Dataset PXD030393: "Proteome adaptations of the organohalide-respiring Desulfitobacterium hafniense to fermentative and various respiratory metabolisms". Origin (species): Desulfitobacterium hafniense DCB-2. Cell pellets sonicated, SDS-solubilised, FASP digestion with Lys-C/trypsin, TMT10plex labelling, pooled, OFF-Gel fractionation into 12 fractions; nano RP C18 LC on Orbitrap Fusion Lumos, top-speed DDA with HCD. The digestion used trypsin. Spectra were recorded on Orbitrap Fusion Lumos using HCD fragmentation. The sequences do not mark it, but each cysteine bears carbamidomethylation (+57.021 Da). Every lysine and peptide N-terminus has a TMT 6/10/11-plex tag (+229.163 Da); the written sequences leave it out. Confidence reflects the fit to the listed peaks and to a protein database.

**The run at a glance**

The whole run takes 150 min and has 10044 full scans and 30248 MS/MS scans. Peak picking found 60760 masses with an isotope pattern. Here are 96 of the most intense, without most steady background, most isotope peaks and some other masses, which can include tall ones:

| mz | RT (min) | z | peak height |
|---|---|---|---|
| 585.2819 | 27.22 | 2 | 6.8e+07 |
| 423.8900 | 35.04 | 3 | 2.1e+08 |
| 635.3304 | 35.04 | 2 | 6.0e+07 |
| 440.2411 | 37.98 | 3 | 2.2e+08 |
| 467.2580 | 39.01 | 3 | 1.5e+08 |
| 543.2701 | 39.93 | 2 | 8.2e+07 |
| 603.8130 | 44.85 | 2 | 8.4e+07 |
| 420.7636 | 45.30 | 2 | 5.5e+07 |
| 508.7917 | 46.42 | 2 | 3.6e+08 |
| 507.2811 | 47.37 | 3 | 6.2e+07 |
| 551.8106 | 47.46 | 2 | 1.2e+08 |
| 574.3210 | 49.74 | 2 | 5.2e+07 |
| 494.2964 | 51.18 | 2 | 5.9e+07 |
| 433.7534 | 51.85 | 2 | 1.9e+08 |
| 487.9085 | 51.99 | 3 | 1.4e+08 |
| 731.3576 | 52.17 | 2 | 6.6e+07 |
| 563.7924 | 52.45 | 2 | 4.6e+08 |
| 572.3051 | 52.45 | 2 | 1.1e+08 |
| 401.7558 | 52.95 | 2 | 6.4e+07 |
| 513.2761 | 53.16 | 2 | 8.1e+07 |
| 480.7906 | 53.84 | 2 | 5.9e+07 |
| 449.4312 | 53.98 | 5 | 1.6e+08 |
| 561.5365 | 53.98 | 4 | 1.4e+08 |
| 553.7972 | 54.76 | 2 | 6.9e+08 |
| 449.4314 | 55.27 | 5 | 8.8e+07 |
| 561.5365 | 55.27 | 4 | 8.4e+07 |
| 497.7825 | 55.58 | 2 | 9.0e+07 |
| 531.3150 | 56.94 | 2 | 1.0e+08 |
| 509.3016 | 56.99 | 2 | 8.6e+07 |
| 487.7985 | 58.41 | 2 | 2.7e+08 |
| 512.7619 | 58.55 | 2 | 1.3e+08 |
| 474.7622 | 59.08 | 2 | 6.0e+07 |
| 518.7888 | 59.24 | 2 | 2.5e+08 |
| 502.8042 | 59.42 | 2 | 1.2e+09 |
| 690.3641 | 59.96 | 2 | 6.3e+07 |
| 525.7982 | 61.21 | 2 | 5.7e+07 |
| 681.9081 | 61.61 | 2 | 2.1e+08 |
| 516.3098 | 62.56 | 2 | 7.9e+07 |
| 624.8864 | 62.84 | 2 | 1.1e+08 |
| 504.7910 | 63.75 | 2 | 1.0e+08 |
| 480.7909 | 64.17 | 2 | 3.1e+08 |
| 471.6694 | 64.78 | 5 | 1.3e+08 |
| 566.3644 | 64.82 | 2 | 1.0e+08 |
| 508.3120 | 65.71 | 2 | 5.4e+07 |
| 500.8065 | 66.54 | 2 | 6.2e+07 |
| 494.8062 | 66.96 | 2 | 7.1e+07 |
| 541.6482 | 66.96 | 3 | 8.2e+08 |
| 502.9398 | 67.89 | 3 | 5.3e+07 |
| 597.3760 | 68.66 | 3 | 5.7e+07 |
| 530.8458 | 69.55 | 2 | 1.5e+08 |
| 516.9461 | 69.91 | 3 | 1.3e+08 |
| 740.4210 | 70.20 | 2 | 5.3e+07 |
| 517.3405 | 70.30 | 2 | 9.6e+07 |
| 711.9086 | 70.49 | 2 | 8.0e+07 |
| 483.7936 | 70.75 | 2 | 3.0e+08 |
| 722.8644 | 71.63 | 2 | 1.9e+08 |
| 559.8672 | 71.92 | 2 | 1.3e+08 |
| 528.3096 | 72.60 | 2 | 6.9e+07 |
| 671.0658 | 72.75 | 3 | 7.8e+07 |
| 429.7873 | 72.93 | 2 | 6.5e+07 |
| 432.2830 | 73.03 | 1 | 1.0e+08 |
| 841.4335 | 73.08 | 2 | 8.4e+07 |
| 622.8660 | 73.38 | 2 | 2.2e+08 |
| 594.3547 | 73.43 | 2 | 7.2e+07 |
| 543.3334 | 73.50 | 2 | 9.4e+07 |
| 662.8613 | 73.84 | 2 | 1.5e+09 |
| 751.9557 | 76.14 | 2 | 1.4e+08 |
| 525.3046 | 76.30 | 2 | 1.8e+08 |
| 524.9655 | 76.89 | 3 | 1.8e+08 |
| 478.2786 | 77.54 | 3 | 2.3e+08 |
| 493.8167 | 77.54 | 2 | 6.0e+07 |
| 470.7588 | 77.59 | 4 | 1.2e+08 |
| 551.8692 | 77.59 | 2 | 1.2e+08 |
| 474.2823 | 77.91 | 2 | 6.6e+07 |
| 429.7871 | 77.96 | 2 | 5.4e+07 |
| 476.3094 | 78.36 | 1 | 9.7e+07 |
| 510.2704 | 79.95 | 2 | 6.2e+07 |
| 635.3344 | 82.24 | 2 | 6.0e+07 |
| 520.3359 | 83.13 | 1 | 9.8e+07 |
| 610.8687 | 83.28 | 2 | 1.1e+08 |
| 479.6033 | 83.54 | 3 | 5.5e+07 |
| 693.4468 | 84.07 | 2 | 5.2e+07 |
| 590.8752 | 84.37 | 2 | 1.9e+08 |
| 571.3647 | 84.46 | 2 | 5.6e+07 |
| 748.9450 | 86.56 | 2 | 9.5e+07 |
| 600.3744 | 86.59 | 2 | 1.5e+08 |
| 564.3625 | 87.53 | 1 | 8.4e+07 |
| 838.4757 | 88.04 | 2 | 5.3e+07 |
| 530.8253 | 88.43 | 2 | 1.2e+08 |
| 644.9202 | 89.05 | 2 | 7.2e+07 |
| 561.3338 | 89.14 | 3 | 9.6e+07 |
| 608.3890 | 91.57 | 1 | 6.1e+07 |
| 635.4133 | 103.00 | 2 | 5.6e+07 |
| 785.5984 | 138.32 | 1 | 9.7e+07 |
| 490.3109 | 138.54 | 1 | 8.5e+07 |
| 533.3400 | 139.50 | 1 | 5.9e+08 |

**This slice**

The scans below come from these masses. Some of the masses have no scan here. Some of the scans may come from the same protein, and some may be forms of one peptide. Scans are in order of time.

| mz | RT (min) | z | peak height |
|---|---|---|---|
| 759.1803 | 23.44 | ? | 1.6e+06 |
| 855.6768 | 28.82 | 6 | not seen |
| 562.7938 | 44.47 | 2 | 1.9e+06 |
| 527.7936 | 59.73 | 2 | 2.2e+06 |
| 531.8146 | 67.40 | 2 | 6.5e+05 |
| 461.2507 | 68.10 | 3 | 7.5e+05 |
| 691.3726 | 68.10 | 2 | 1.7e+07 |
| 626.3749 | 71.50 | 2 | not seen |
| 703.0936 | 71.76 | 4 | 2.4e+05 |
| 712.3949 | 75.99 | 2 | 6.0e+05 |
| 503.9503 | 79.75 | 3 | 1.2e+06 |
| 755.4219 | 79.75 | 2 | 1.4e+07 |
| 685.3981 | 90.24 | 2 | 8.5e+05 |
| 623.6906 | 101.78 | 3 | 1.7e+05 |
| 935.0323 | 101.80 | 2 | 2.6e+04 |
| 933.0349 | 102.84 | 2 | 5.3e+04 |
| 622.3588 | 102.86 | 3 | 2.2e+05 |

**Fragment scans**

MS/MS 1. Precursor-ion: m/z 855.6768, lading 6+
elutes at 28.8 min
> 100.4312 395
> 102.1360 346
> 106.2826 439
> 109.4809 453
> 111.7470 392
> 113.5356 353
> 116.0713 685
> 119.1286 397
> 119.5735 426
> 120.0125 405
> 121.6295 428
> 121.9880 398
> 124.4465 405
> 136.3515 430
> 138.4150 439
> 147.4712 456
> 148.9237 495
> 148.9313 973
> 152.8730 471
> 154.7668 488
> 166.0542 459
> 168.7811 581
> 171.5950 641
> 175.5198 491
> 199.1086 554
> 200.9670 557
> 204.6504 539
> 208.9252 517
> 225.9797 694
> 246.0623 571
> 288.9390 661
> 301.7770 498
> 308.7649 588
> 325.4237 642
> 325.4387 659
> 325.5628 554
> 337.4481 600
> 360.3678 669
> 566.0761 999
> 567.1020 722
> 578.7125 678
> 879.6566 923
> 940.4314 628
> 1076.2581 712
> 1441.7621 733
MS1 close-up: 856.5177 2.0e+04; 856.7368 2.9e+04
Candidate: no confident match

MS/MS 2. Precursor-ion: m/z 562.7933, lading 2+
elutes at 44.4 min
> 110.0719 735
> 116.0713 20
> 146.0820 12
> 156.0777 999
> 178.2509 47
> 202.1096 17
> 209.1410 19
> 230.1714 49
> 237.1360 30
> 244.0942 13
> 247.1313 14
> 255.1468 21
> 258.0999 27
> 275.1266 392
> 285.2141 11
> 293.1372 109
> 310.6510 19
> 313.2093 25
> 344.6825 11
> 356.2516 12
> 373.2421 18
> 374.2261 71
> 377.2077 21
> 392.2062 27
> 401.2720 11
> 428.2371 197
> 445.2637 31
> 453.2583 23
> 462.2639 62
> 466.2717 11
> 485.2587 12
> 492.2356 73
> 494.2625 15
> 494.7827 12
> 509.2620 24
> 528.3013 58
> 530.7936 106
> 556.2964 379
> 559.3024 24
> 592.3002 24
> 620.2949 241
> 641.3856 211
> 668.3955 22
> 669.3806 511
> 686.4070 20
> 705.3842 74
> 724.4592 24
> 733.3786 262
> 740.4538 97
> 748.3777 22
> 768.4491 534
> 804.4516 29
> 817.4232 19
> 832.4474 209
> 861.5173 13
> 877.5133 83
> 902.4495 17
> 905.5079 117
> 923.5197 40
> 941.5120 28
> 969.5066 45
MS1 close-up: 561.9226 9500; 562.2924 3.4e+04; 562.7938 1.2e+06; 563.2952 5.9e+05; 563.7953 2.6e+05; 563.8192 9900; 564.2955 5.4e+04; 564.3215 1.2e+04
Candidate: M(ox)DQIVHH
Conf.: 99%
From: Phosphoenolpyruvate carboxykinase (ATP) (pckA, B8FZX0)
Assigned peaks:
| m/z | ion |
|---|---|
| 156.0777 | y1 |
| 293.1372 | y2 |
| 392.2062 | y3 |
| 748.3777 | y6 |
| 377.2077 | b1 |
| 492.2356 | b2 |
| 620.2949 | b3 |
| 733.3786 | b4 |
| 832.4474 | b5 |
| 969.5066 | b6 |
| 485.2587 | b6(2+) |
| 275.1266 | y2-H2O |
| 428.2371 | b2-CH4SO |
| 556.2964 | b3-CH4SO |
| 669.3806 | b4-CH4SO |
| 768.4491 | b5-CH4SO |
| 905.5079 | b6-CH4SO |
| 592.3002 | a3 |
| 705.3842 | a4 |
| 804.4516 | a5 |
| 941.5120 | a6 |
| 530.7936 | prec-CH4SO(2+) |
| 209.1410 | int. VH-CO |
| 237.1360 | int. VH |
| 244.0942 | int. DQ |
| 110.0719 | Imm-H |
| 230.1714 | whole tag |

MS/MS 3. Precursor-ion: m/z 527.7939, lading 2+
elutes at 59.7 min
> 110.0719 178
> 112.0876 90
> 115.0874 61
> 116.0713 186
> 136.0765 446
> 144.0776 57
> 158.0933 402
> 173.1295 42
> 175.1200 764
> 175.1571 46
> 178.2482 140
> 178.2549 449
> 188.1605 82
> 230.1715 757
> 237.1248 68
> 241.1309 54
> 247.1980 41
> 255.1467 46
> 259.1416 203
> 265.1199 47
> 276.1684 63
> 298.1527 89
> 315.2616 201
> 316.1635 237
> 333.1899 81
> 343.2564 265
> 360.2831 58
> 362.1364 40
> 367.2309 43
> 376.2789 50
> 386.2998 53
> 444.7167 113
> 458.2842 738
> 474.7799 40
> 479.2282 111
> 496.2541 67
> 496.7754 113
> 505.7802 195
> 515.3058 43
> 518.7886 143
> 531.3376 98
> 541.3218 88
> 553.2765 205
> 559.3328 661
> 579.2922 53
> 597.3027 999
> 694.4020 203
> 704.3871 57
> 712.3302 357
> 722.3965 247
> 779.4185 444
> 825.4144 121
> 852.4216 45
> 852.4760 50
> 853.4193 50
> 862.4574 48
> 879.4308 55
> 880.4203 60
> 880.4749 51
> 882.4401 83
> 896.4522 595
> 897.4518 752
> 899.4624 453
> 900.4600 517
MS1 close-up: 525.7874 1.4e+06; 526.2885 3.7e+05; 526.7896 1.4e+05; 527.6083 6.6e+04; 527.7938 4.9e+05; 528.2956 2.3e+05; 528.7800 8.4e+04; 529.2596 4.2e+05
Candidate: IDTYGTR
Conf.: 99%
From: Phosphoenolpyruvate carboxykinase (ATP) (pckA, B8FZX0)
Assigned peaks:
| m/z | ion |
|---|---|
| 175.1200 | y1 |
| 276.1684 | y2 |
| 333.1899 | y3 |
| 496.2541 | y4 |
| 597.3027 | y5 |
| 712.3302 | y6 |
| 343.2564 | b1 |
| 458.2842 | b2 |
| 559.3328 | b3 |
| 722.3965 | b4 |
| 779.4185 | b5 |
| 880.4749 | b6 |
| 158.0933 | y1-NH3 |
| 259.1416 | y2-NH3 |
| 316.1635 | y3-NH3 |
| 479.2282 | y4-NH3 |
| 579.2922 | y5-H2O |
| 541.3218 | b3-H2O |
| 704.3871 | b4-H2O |
| 862.4574 | b6-H2O |
| 315.2616 | a1 |
| 531.3376 | a3 |
| 694.4020 | a4 |
| 852.4760 | a6 |
| 518.7886 | prec-H2O(2+) |
| 237.1248 | int. TY-CO |
| 265.1199 | int. TY |
| 112.0876 | Imm-R-NH3 |
| 136.0765 | Imm-Y |
| 230.1715 | whole tag |

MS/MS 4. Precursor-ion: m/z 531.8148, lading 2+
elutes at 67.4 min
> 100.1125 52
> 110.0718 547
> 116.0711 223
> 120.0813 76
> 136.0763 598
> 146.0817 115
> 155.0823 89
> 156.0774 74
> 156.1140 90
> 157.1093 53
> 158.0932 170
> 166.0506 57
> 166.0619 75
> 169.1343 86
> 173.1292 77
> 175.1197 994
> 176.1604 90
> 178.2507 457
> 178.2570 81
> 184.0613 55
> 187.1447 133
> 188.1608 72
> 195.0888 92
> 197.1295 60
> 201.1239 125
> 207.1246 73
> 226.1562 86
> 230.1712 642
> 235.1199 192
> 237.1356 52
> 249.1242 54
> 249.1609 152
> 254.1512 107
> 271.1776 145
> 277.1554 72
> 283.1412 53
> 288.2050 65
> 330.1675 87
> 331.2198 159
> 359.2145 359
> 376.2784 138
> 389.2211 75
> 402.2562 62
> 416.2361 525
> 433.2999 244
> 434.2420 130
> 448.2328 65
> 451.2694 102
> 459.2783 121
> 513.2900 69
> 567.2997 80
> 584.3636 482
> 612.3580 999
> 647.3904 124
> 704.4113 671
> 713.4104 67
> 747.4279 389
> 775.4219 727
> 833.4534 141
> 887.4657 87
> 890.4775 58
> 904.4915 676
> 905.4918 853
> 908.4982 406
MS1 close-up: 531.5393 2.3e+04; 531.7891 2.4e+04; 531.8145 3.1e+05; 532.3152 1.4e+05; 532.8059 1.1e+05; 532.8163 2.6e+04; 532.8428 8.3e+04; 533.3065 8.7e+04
Candidate: EGPVYIR
Conf.: 99%
From: Transketolase central region (Dhaf_4744, B8FYY7)
Assigned peaks:
| m/z | ion |
|---|---|
| 175.1197 | y1 |
| 288.2050 | y2 |
| 451.2694 | y3 |
| 647.3904 | y5 |
| 704.4113 | y6 |
| 359.2145 | b1 |
| 416.2361 | b2 |
| 513.2900 | b3 |
| 612.3580 | b4 |
| 775.4219 | b5 |
| 157.1093 | y1-H2O |
| 158.0932 | y1-NH3 |
| 271.1776 | y2-NH3 |
| 434.2420 | y3-NH3 |
| 331.2198 | a1 |
| 584.3636 | a4 |
| 747.4279 | a5 |
| 155.0823 | int. GP |
| 169.1343 | int. PV-CO |
| 197.1295 | int. PV |
| 249.1609 | int. YI-CO |
| 254.1512 | int. GPV |
| 277.1554 | int. YI |
| 136.0763 | Imm-Y |
| 230.1712 | whole tag |

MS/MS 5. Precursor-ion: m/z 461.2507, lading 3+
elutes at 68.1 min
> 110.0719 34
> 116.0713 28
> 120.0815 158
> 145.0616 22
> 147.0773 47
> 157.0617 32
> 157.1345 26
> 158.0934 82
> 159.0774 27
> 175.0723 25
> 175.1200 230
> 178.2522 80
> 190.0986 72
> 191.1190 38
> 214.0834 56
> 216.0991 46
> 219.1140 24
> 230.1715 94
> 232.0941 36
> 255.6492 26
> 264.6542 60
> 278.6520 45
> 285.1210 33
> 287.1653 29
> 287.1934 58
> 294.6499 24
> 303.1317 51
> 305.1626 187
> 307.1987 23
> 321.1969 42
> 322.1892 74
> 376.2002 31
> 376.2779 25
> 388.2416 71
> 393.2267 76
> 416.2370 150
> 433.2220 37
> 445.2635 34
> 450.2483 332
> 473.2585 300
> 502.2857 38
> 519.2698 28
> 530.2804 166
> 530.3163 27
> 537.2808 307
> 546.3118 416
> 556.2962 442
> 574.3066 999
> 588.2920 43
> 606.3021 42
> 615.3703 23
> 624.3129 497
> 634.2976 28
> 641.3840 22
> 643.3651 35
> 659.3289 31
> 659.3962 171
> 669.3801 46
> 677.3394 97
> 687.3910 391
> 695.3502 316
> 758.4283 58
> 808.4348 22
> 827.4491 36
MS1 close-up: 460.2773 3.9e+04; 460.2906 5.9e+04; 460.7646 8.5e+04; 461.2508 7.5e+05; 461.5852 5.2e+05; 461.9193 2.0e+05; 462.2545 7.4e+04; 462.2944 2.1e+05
Candidate: GEGTLASSGAFR
Conf.: 99%
From: Phosphoenolpyruvate carboxykinase (ATP) (pckA, B8FZX0)
Assigned peaks:
| m/z | ion |
|---|---|
| 175.1200 | y1 |
| 322.1892 | y2 |
| 393.2267 | y3 |
| 450.2483 | y4 |
| 537.2808 | y5 |
| 624.3129 | y6 |
| 695.3502 | y7 |
| 808.4348 | y8 |
| 287.1934 | b1 |
| 416.2370 | b2 |
| 473.2585 | b3 |
| 574.3066 | b4 |
| 687.3910 | b5 |
| 758.4283 | b6 |
| 158.0934 | y1-NH3 |
| 305.1626 | y2-NH3 |
| 376.2002 | y3-NH3 |
| 433.2220 | y4-NH3 |
| 519.2698 | y5-H2O |
| 606.3021 | y6-H2O |
| 677.3394 | y7-H2O |
| 556.2962 | b4-H2O |
| 669.3801 | b5-H2O |
| 827.4491 | b7-H2O |
| 388.2416 | a2 |
| 445.2635 | a3 |
| 546.3118 | a4 |
| 659.3962 | a5 |
| 145.0616 | int. SG |
| 147.0773 | int. SS-CO |
| 157.0617 | int. SS-H2O |
| 159.0774 | int. GT |
| 175.0723 | int. SS |
| 191.1190 | int. AF-CO |
| 214.0834 | int. SSG-H2O |
| 216.0991 | int. SGA |
| 219.1140 | int. AF |
| 232.0941 | int. SSG |
| 303.1317 | int. ASSG |
| 120.0815 | Imm-F |
| 230.1715 | whole tag |

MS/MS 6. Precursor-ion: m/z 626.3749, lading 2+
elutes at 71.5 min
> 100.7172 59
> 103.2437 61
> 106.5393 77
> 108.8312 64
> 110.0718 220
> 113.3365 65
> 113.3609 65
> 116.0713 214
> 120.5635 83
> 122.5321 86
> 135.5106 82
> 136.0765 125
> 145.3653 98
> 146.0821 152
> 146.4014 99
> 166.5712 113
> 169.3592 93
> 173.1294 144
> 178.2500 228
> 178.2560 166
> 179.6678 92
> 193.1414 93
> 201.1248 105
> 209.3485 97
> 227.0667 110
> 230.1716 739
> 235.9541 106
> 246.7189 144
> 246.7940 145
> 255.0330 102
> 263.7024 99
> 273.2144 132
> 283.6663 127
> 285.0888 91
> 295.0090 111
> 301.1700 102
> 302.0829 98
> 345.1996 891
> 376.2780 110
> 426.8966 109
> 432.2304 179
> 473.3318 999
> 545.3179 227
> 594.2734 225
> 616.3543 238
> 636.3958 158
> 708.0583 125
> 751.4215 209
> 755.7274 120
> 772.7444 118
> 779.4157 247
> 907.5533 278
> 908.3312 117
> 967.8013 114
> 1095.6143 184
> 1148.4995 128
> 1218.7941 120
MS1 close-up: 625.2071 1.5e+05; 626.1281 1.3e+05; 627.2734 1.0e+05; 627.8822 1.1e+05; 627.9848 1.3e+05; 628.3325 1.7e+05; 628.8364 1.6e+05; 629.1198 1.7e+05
Candidate: N(deam)SIAYPK
Conf.: 99%
From: Transketolase central region (Dhaf_4744, B8FYY7)
Assigned peaks:
| m/z | ion |
|---|---|
| 376.2780 | y1 |
| 473.3318 | y2 |
| 636.3958 | y3 |
| 907.5533 | y6 |
| 345.1996 | b1 |
| 432.2304 | b2 |
| 545.3179 | b3 |
| 616.3543 | b4 |
| 779.4157 | b5 |
| 751.4215 | a5 |
| 136.0765 | Imm-Y |
| 230.1716 | whole tag |

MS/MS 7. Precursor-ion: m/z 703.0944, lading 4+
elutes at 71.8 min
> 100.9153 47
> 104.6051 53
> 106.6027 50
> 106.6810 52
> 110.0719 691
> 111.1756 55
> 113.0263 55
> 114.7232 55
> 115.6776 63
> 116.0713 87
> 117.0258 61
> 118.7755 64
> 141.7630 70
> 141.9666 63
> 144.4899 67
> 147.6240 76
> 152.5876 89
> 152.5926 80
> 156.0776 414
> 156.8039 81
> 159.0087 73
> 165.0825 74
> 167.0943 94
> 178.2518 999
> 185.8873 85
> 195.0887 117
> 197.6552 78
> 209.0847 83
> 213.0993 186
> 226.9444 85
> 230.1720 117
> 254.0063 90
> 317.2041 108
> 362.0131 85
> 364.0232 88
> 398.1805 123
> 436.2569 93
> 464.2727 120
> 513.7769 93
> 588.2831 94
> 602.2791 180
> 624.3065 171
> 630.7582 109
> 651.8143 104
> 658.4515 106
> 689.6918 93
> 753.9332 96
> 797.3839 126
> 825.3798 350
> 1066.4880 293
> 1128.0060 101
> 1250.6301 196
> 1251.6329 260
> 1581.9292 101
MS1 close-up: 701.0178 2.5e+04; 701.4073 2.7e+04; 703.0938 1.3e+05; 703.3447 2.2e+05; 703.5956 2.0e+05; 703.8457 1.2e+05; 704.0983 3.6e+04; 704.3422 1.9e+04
Candidate: SFCSNPSGHVVIENHTGVM(ox)LANGH
Conf.: 80%
Other possibilities: SFCSNPSGHVVIENH(ox)TGVMLANGH (prob. 10%)
The fragments leave the site open.
From: FAD-dependent protein C-terminal domain-containing protein (Dhaf_1155, B8G0Z9)
Assigned peaks (top candidate):
| m/z | ion |
|---|---|
| 156.0776 | y1 |
| 213.0993 | y2 |
| 398.1805 | y4 |
| 317.2041 | b1 |
| 464.2727 | b2 |
| 624.3065 | b3 |
| 825.3798 | b5 |
| 1066.4880 | b8 |
| 602.2791 | b9(2+) |
| 651.8143 | b10(2+) |
| 195.0887 | y2-H2O |
| 797.3839 | a5 |
| 110.0719 | Imm-H |
| 230.1720 | whole tag |

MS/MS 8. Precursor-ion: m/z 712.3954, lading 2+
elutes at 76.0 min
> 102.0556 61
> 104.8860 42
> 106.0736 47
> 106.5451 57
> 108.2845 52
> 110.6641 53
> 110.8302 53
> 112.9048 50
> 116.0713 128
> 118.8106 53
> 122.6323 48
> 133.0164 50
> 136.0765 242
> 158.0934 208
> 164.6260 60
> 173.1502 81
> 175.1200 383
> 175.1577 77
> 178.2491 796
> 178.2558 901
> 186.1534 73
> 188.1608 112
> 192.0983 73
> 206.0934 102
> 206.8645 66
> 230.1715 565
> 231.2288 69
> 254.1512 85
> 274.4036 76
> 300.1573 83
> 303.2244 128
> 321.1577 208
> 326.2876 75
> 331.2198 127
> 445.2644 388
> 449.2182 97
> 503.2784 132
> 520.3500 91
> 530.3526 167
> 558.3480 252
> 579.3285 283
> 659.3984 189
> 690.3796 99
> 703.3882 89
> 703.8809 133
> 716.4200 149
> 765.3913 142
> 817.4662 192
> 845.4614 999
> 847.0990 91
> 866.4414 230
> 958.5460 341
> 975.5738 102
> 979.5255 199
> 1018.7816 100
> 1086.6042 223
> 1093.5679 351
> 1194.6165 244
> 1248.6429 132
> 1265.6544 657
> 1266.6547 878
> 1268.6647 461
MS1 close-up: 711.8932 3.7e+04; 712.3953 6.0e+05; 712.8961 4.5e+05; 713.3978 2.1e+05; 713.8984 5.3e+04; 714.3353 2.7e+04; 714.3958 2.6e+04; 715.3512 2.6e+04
Candidate: TNLTGELQYR
Conf.: 99%
From: Filamentation induced by cAMP protein Fic (Dhaf_4488, B8FWJ1)
Assigned peaks:
| m/z | ion |
|---|---|
| 175.1200 | y1 |
| 579.3285 | y4 |
| 765.3913 | y6 |
| 866.4414 | y7 |
| 979.5255 | y8 |
| 1093.5679 | y9 |
| 331.2198 | b1 |
| 445.2644 | b2 |
| 558.3480 | b3 |
| 659.3984 | b4 |
| 716.4200 | b5 |
| 845.4614 | b6 |
| 958.5460 | b7 |
| 1086.6042 | b8 |
| 158.0934 | y1-NH3 |
| 321.1577 | y2-NH3 |
| 449.2182 | y3-NH3 |
| 303.2244 | a1 |
| 530.3526 | a3 |
| 817.4662 | a6 |
| 703.3882 | prec-H2O(2+) |
| 703.8809 | prec-NH3(2+) |
| 300.1573 | int. GEL |
| 102.0556 | Imm-E |
| 136.0765 | Imm-Y |
| 230.1715 | whole tag |

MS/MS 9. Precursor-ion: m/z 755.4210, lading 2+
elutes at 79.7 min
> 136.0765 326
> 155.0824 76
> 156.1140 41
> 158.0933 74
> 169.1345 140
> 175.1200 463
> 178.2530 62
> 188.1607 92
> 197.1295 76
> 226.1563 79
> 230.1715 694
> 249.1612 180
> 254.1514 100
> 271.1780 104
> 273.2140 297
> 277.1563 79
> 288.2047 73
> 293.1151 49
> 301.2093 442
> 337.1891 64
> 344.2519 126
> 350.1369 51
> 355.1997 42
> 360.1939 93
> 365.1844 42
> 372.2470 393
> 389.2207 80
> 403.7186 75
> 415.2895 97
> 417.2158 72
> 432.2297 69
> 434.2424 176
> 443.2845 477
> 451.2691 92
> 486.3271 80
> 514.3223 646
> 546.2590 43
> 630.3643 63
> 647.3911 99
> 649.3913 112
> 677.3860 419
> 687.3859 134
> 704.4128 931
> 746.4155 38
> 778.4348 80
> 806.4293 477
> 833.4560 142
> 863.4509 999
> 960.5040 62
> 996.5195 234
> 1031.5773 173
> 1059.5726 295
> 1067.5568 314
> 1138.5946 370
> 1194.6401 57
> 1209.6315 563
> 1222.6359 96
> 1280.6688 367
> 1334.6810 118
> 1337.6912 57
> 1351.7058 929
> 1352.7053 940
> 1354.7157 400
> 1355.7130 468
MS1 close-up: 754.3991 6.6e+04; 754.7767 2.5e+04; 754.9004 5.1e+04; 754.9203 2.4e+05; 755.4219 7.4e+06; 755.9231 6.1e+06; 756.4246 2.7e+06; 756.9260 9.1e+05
Relative to scan 4, this peptide measures about 447.21 Da heavier. Recurring here: scan 4's y1, y2, y3, y5 and y6. Shifted by that mass: scan 4's b1 to 806.4293 (b6 here), b2 to 863.4509 (b7 here), b3 to 960.5040 (b8 here), b4 to 1059.5726 (b9 here), b5 to 1222.6359 (b10 here).
Candidate: AAAAYEGPVYIR
Conf.: 99%
From: Transketolase central region (Dhaf_4744, B8FYY7)
Assigned peaks:
| m/z | ion |
|---|---|
| 175.1200 | y1 |
| 288.2047 | y2 |
| 451.2691 | y3 |
| 647.3911 | y5 |
| 704.4128 | y6 |
| 833.4560 | y7 |
| 996.5195 | y8 |
| 1067.5568 | y9 |
| 1138.5946 | y10 |
| 1209.6315 | y11 |
| 301.2093 | b1 |
| 372.2470 | b2 |
| 443.2845 | b3 |
| 514.3223 | b4 |
| 677.3860 | b5 |
| 806.4293 | b6 |
| 863.4509 | b7 |
| 960.5040 | b8 |
| 1059.5726 | b9 |
| 1222.6359 | b10 |
| 158.0933 | y1-NH3 |
| 271.1780 | y2-NH3 |
| 434.2424 | y3-NH3 |
| 630.3643 | y5-NH3 |
| 687.3859 | y6-NH3 |
| 273.2140 | a1 |
| 344.2519 | a2 |
| 415.2895 | a3 |
| 486.3271 | a4 |
| 649.3913 | a5 |
| 778.4348 | a6 |
| 1031.5773 | a9 |
| 1194.6401 | a10 |
| 746.4155 | prec-H2O(2+) |
| 155.0824 | int. GP |
| 169.1345 | int. PV-CO |
| 197.1295 | int. PV |
| 249.1612 | int. YI-CO |
| 254.1514 | int. GPV |
| 277.1563 | int. YI |
| 293.1151 | int. YE |
| 350.1369 | int. YEG |
| 360.1939 | int. PVY |
| 417.2158 | int. GPVY |
| 136.0765 | Imm-Y |
| 230.1715 | whole tag |

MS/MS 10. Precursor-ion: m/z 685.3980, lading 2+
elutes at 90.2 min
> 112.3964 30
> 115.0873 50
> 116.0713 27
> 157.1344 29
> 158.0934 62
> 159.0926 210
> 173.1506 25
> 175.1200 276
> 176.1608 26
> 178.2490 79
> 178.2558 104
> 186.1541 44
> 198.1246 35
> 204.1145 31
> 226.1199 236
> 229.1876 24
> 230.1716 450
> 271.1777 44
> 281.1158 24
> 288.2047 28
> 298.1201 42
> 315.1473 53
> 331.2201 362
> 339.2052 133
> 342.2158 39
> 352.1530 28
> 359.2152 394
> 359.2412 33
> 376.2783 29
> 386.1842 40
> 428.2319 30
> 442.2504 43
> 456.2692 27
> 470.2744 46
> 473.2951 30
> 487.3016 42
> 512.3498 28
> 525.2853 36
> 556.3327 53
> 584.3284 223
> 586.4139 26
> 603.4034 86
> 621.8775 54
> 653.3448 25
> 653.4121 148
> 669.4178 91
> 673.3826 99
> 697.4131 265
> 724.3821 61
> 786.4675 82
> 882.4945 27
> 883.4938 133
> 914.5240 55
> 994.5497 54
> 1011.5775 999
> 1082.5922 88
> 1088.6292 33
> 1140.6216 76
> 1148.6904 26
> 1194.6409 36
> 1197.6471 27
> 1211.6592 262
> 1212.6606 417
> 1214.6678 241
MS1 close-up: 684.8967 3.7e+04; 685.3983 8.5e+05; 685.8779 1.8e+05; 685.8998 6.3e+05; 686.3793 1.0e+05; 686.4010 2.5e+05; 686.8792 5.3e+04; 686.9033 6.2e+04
Candidate: EPQIWQAIR
Conf.: 99%
From: Phosphoenolpyruvate carboxykinase (ATP) (pckA, B8FZX0)
Assigned peaks:
| m/z | ion |
|---|---|
| 175.1200 | y1 |
| 288.2047 | y2 |
| 359.2412 | y3 |
| 487.3016 | y4 |
| 673.3826 | y5 |
| 786.4675 | y6 |
| 914.5240 | y7 |
| 1011.5775 | y8 |
| 359.2152 | b1 |
| 456.2692 | b2 |
| 584.3284 | b3 |
| 697.4131 | b4 |
| 883.4938 | b5 |
| 1082.5922 | b7 |
| 158.0934 | y1-NH3 |
| 271.1777 | y2-NH3 |
| 342.2158 | y3-NH3 |
| 470.2744 | y4-NH3 |
| 994.5497 | y8-NH3 |
| 331.2201 | a1 |
| 556.3327 | a3 |
| 669.4178 | a4 |
| 198.1246 | int. PQ-CO |
| 226.1199 | int. PQ |
| 315.1473 | int. WQ |
| 339.2052 | int. PQI |
| 386.1842 | int. WQA |
| 428.2319 | int. QIW |
| 525.2853 | int. PQIW |
| 653.3448 | int. PQIWQ |
| 724.3821 | int. PQIWQA |
| 159.0926 | Imm-W |
| 230.1716 | whole tag |

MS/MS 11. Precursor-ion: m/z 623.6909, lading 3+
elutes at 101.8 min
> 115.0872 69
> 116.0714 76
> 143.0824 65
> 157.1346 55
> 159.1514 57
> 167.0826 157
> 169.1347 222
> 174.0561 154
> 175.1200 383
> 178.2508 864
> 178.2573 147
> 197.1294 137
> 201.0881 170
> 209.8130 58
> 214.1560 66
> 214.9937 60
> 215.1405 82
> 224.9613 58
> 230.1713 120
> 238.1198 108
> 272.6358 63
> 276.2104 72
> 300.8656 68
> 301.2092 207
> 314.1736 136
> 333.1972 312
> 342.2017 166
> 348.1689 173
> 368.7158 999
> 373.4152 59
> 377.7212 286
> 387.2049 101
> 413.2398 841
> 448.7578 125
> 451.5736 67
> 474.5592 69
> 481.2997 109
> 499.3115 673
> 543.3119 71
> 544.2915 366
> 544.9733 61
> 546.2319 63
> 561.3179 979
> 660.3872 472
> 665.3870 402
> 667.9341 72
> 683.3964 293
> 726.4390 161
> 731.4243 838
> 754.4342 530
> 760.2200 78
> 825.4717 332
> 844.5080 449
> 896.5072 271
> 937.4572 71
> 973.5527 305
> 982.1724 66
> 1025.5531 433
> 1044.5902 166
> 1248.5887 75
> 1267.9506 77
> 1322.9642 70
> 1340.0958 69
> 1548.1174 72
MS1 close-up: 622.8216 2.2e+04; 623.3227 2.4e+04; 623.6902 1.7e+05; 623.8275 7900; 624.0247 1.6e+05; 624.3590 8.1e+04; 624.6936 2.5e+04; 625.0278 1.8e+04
Candidate: APTPSAAAELAVPVW(kyn)R
Conf.: 90%
From: Exodeoxyribonuclease 7 large subunit (xseA, Q24V00)
Assigned peaks:
| m/z | ion |
|---|---|
| 175.1200 | y1 |
| 561.3179 | y4 |
| 660.3872 | y5 |
| 731.4243 | y6 |
| 844.5080 | y7 |
| 973.5527 | y8 |
| 1044.5902 | y9 |
| 301.2092 | b1 |
| 499.3115 | b3 |
| 683.3964 | b5 |
| 754.4342 | b6 |
| 825.4717 | b7 |
| 896.5072 | b8 |
| 1025.5531 | b9 |
| 348.1689 | y2-NH3 |
| 544.2915 | y4-NH3 |
| 481.2997 | b3-H2O |
| 665.3870 | b5-H2O |
| 726.4390 | a6 |
| 115.0872 | int. AA-CO |
| 143.0824 | int. AA |
| 169.1347 | int. VP-CO |
| 197.1294 | int. VP |
| 201.0881 | int. AE |
| 314.1736 | int. AEL |
| 387.2049 | int. PVW(kyn) |
| 413.2398 | int. ELAV |
| 230.1713 | whole tag |

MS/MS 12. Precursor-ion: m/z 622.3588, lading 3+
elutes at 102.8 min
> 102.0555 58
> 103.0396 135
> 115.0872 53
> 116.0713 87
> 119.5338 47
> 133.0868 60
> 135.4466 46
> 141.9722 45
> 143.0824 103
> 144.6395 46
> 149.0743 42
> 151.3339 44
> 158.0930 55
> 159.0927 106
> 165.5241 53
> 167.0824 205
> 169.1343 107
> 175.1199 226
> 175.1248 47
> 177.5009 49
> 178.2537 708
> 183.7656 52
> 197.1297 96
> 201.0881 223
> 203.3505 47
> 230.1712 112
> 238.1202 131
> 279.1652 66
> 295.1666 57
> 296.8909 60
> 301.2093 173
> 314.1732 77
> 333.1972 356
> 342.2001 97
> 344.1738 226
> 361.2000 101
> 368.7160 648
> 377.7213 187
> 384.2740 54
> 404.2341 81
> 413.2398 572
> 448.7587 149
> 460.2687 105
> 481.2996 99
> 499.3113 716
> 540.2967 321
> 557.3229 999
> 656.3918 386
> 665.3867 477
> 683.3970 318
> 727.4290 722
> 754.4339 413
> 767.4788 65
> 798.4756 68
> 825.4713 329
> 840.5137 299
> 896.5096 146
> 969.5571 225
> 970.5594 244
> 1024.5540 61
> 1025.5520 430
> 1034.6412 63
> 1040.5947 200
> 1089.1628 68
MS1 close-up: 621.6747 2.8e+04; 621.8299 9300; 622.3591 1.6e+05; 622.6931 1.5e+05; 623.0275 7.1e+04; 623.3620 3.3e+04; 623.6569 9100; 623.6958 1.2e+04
Relative to scan 11, the neutral mass is about 4.00 Da lighter. The peaks in common include that scan's b1, b3, b5, b6, b7, b8, b9 and y1. Shifted by that mass: scan 11's y4 to 557.3229, y5 to 656.3918, y6 to 727.4290, y7 to 840.5137, y8 to 969.5571.
Candidate: APTPSAAAELAVPVWR
Conf.: 99%
From: Exodeoxyribonuclease 7 large subunit (xseA, Q24V00)
Assigned peaks:
| m/z | ion |
|---|---|
| 175.1199 | y1 |
| 361.2000 | y2 |
| 460.2687 | y3 |
| 557.3229 | y4 |
| 279.1652 | y4(2+) |
| 656.3918 | y5 |
| 727.4290 | y6 |
| 840.5137 | y7 |
| 969.5571 | y8 |
| 1040.5947 | y9 |
| 301.2093 | b1 |
| 499.3113 | b3 |
| 683.3970 | b5 |
| 754.4339 | b6 |
| 825.4713 | b7 |
| 896.5096 | b8 |
| 1025.5520 | b9 |
| 158.0930 | y1-NH3 |
| 344.1738 | y2-NH3 |
| 540.2967 | y4-NH3 |
| 481.2996 | b3-H2O |
| 665.3867 | b5-H2O |
| 115.0872 | int. AA-CO |
| 143.0824 | int. AA |
| 169.1343 | int. VP-CO |
| 197.1297 | int. VP |
| 201.0881 | int. AE |
| 314.1732 | int. AEL |
| 413.2398 | int. ELAV |
| 102.0555 | Imm-E |
| 159.0927 | Imm-W |
| 230.1712 | whole tag |
| 970.5594 | y8 iso1 |

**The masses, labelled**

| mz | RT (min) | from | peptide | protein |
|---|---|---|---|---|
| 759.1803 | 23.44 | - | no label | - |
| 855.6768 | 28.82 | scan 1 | no label | - |
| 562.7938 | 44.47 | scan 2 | M(ox)DQIVHH | pckA |
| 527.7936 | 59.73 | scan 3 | IDTYGTR | pckA |
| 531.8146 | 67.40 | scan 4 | EGPVYIR | Transketolase central region (B8FYY7) |
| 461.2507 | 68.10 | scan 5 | GEGTLASSGAFR | pckA |
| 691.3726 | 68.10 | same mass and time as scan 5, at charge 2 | GEGTLASSGAFR | pckA |
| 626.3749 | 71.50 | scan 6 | N(deam)SIAYPK | Transketolase central region (B8FYY7) |
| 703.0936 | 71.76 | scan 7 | SFCSNPSGHVVIENHTGVM(ox)LANGH (site uncertain) | FAD-dependent protein C-terminal domain-containing protein (B8G0Z9) |
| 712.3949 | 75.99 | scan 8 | TNLTGELQYR | Filamentation induced by cAMP protein Fic (B8FWJ1) |
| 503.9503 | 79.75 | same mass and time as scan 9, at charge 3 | AAAAYEGPVYIR | Transketolase central region (B8FYY7) |
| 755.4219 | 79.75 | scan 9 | AAAAYEGPVYIR | Transketolase central region (B8FYY7) |
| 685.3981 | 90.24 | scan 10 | EPQIWQAIR | pckA |
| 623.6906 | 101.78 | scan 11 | APTPSAAAELAVPVW(kyn)R | xseA |
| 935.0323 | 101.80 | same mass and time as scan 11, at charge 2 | APTPSAAAELAVPVW(kyn)R | xseA |
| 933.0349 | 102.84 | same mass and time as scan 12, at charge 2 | APTPSAAAELAVPVWR | xseA |
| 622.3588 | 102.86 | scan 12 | APTPSAAAELAVPVWR | xseA |

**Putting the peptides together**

- Scans 2, 3, 5 and 10: 4 peptides of Phosphoenolpyruvate carboxykinase (ATP) (pckA, B8FZX0). These scans cover residues 1-7, 22-33, 268-276 and 400-406 of its 513 residues.
- Scans 4, 6 and 9: 3 peptides of Transketolase central region (Dhaf_4744, B8FYY7). These scans cover residues 91-97 and 150-161 of its 311 residues.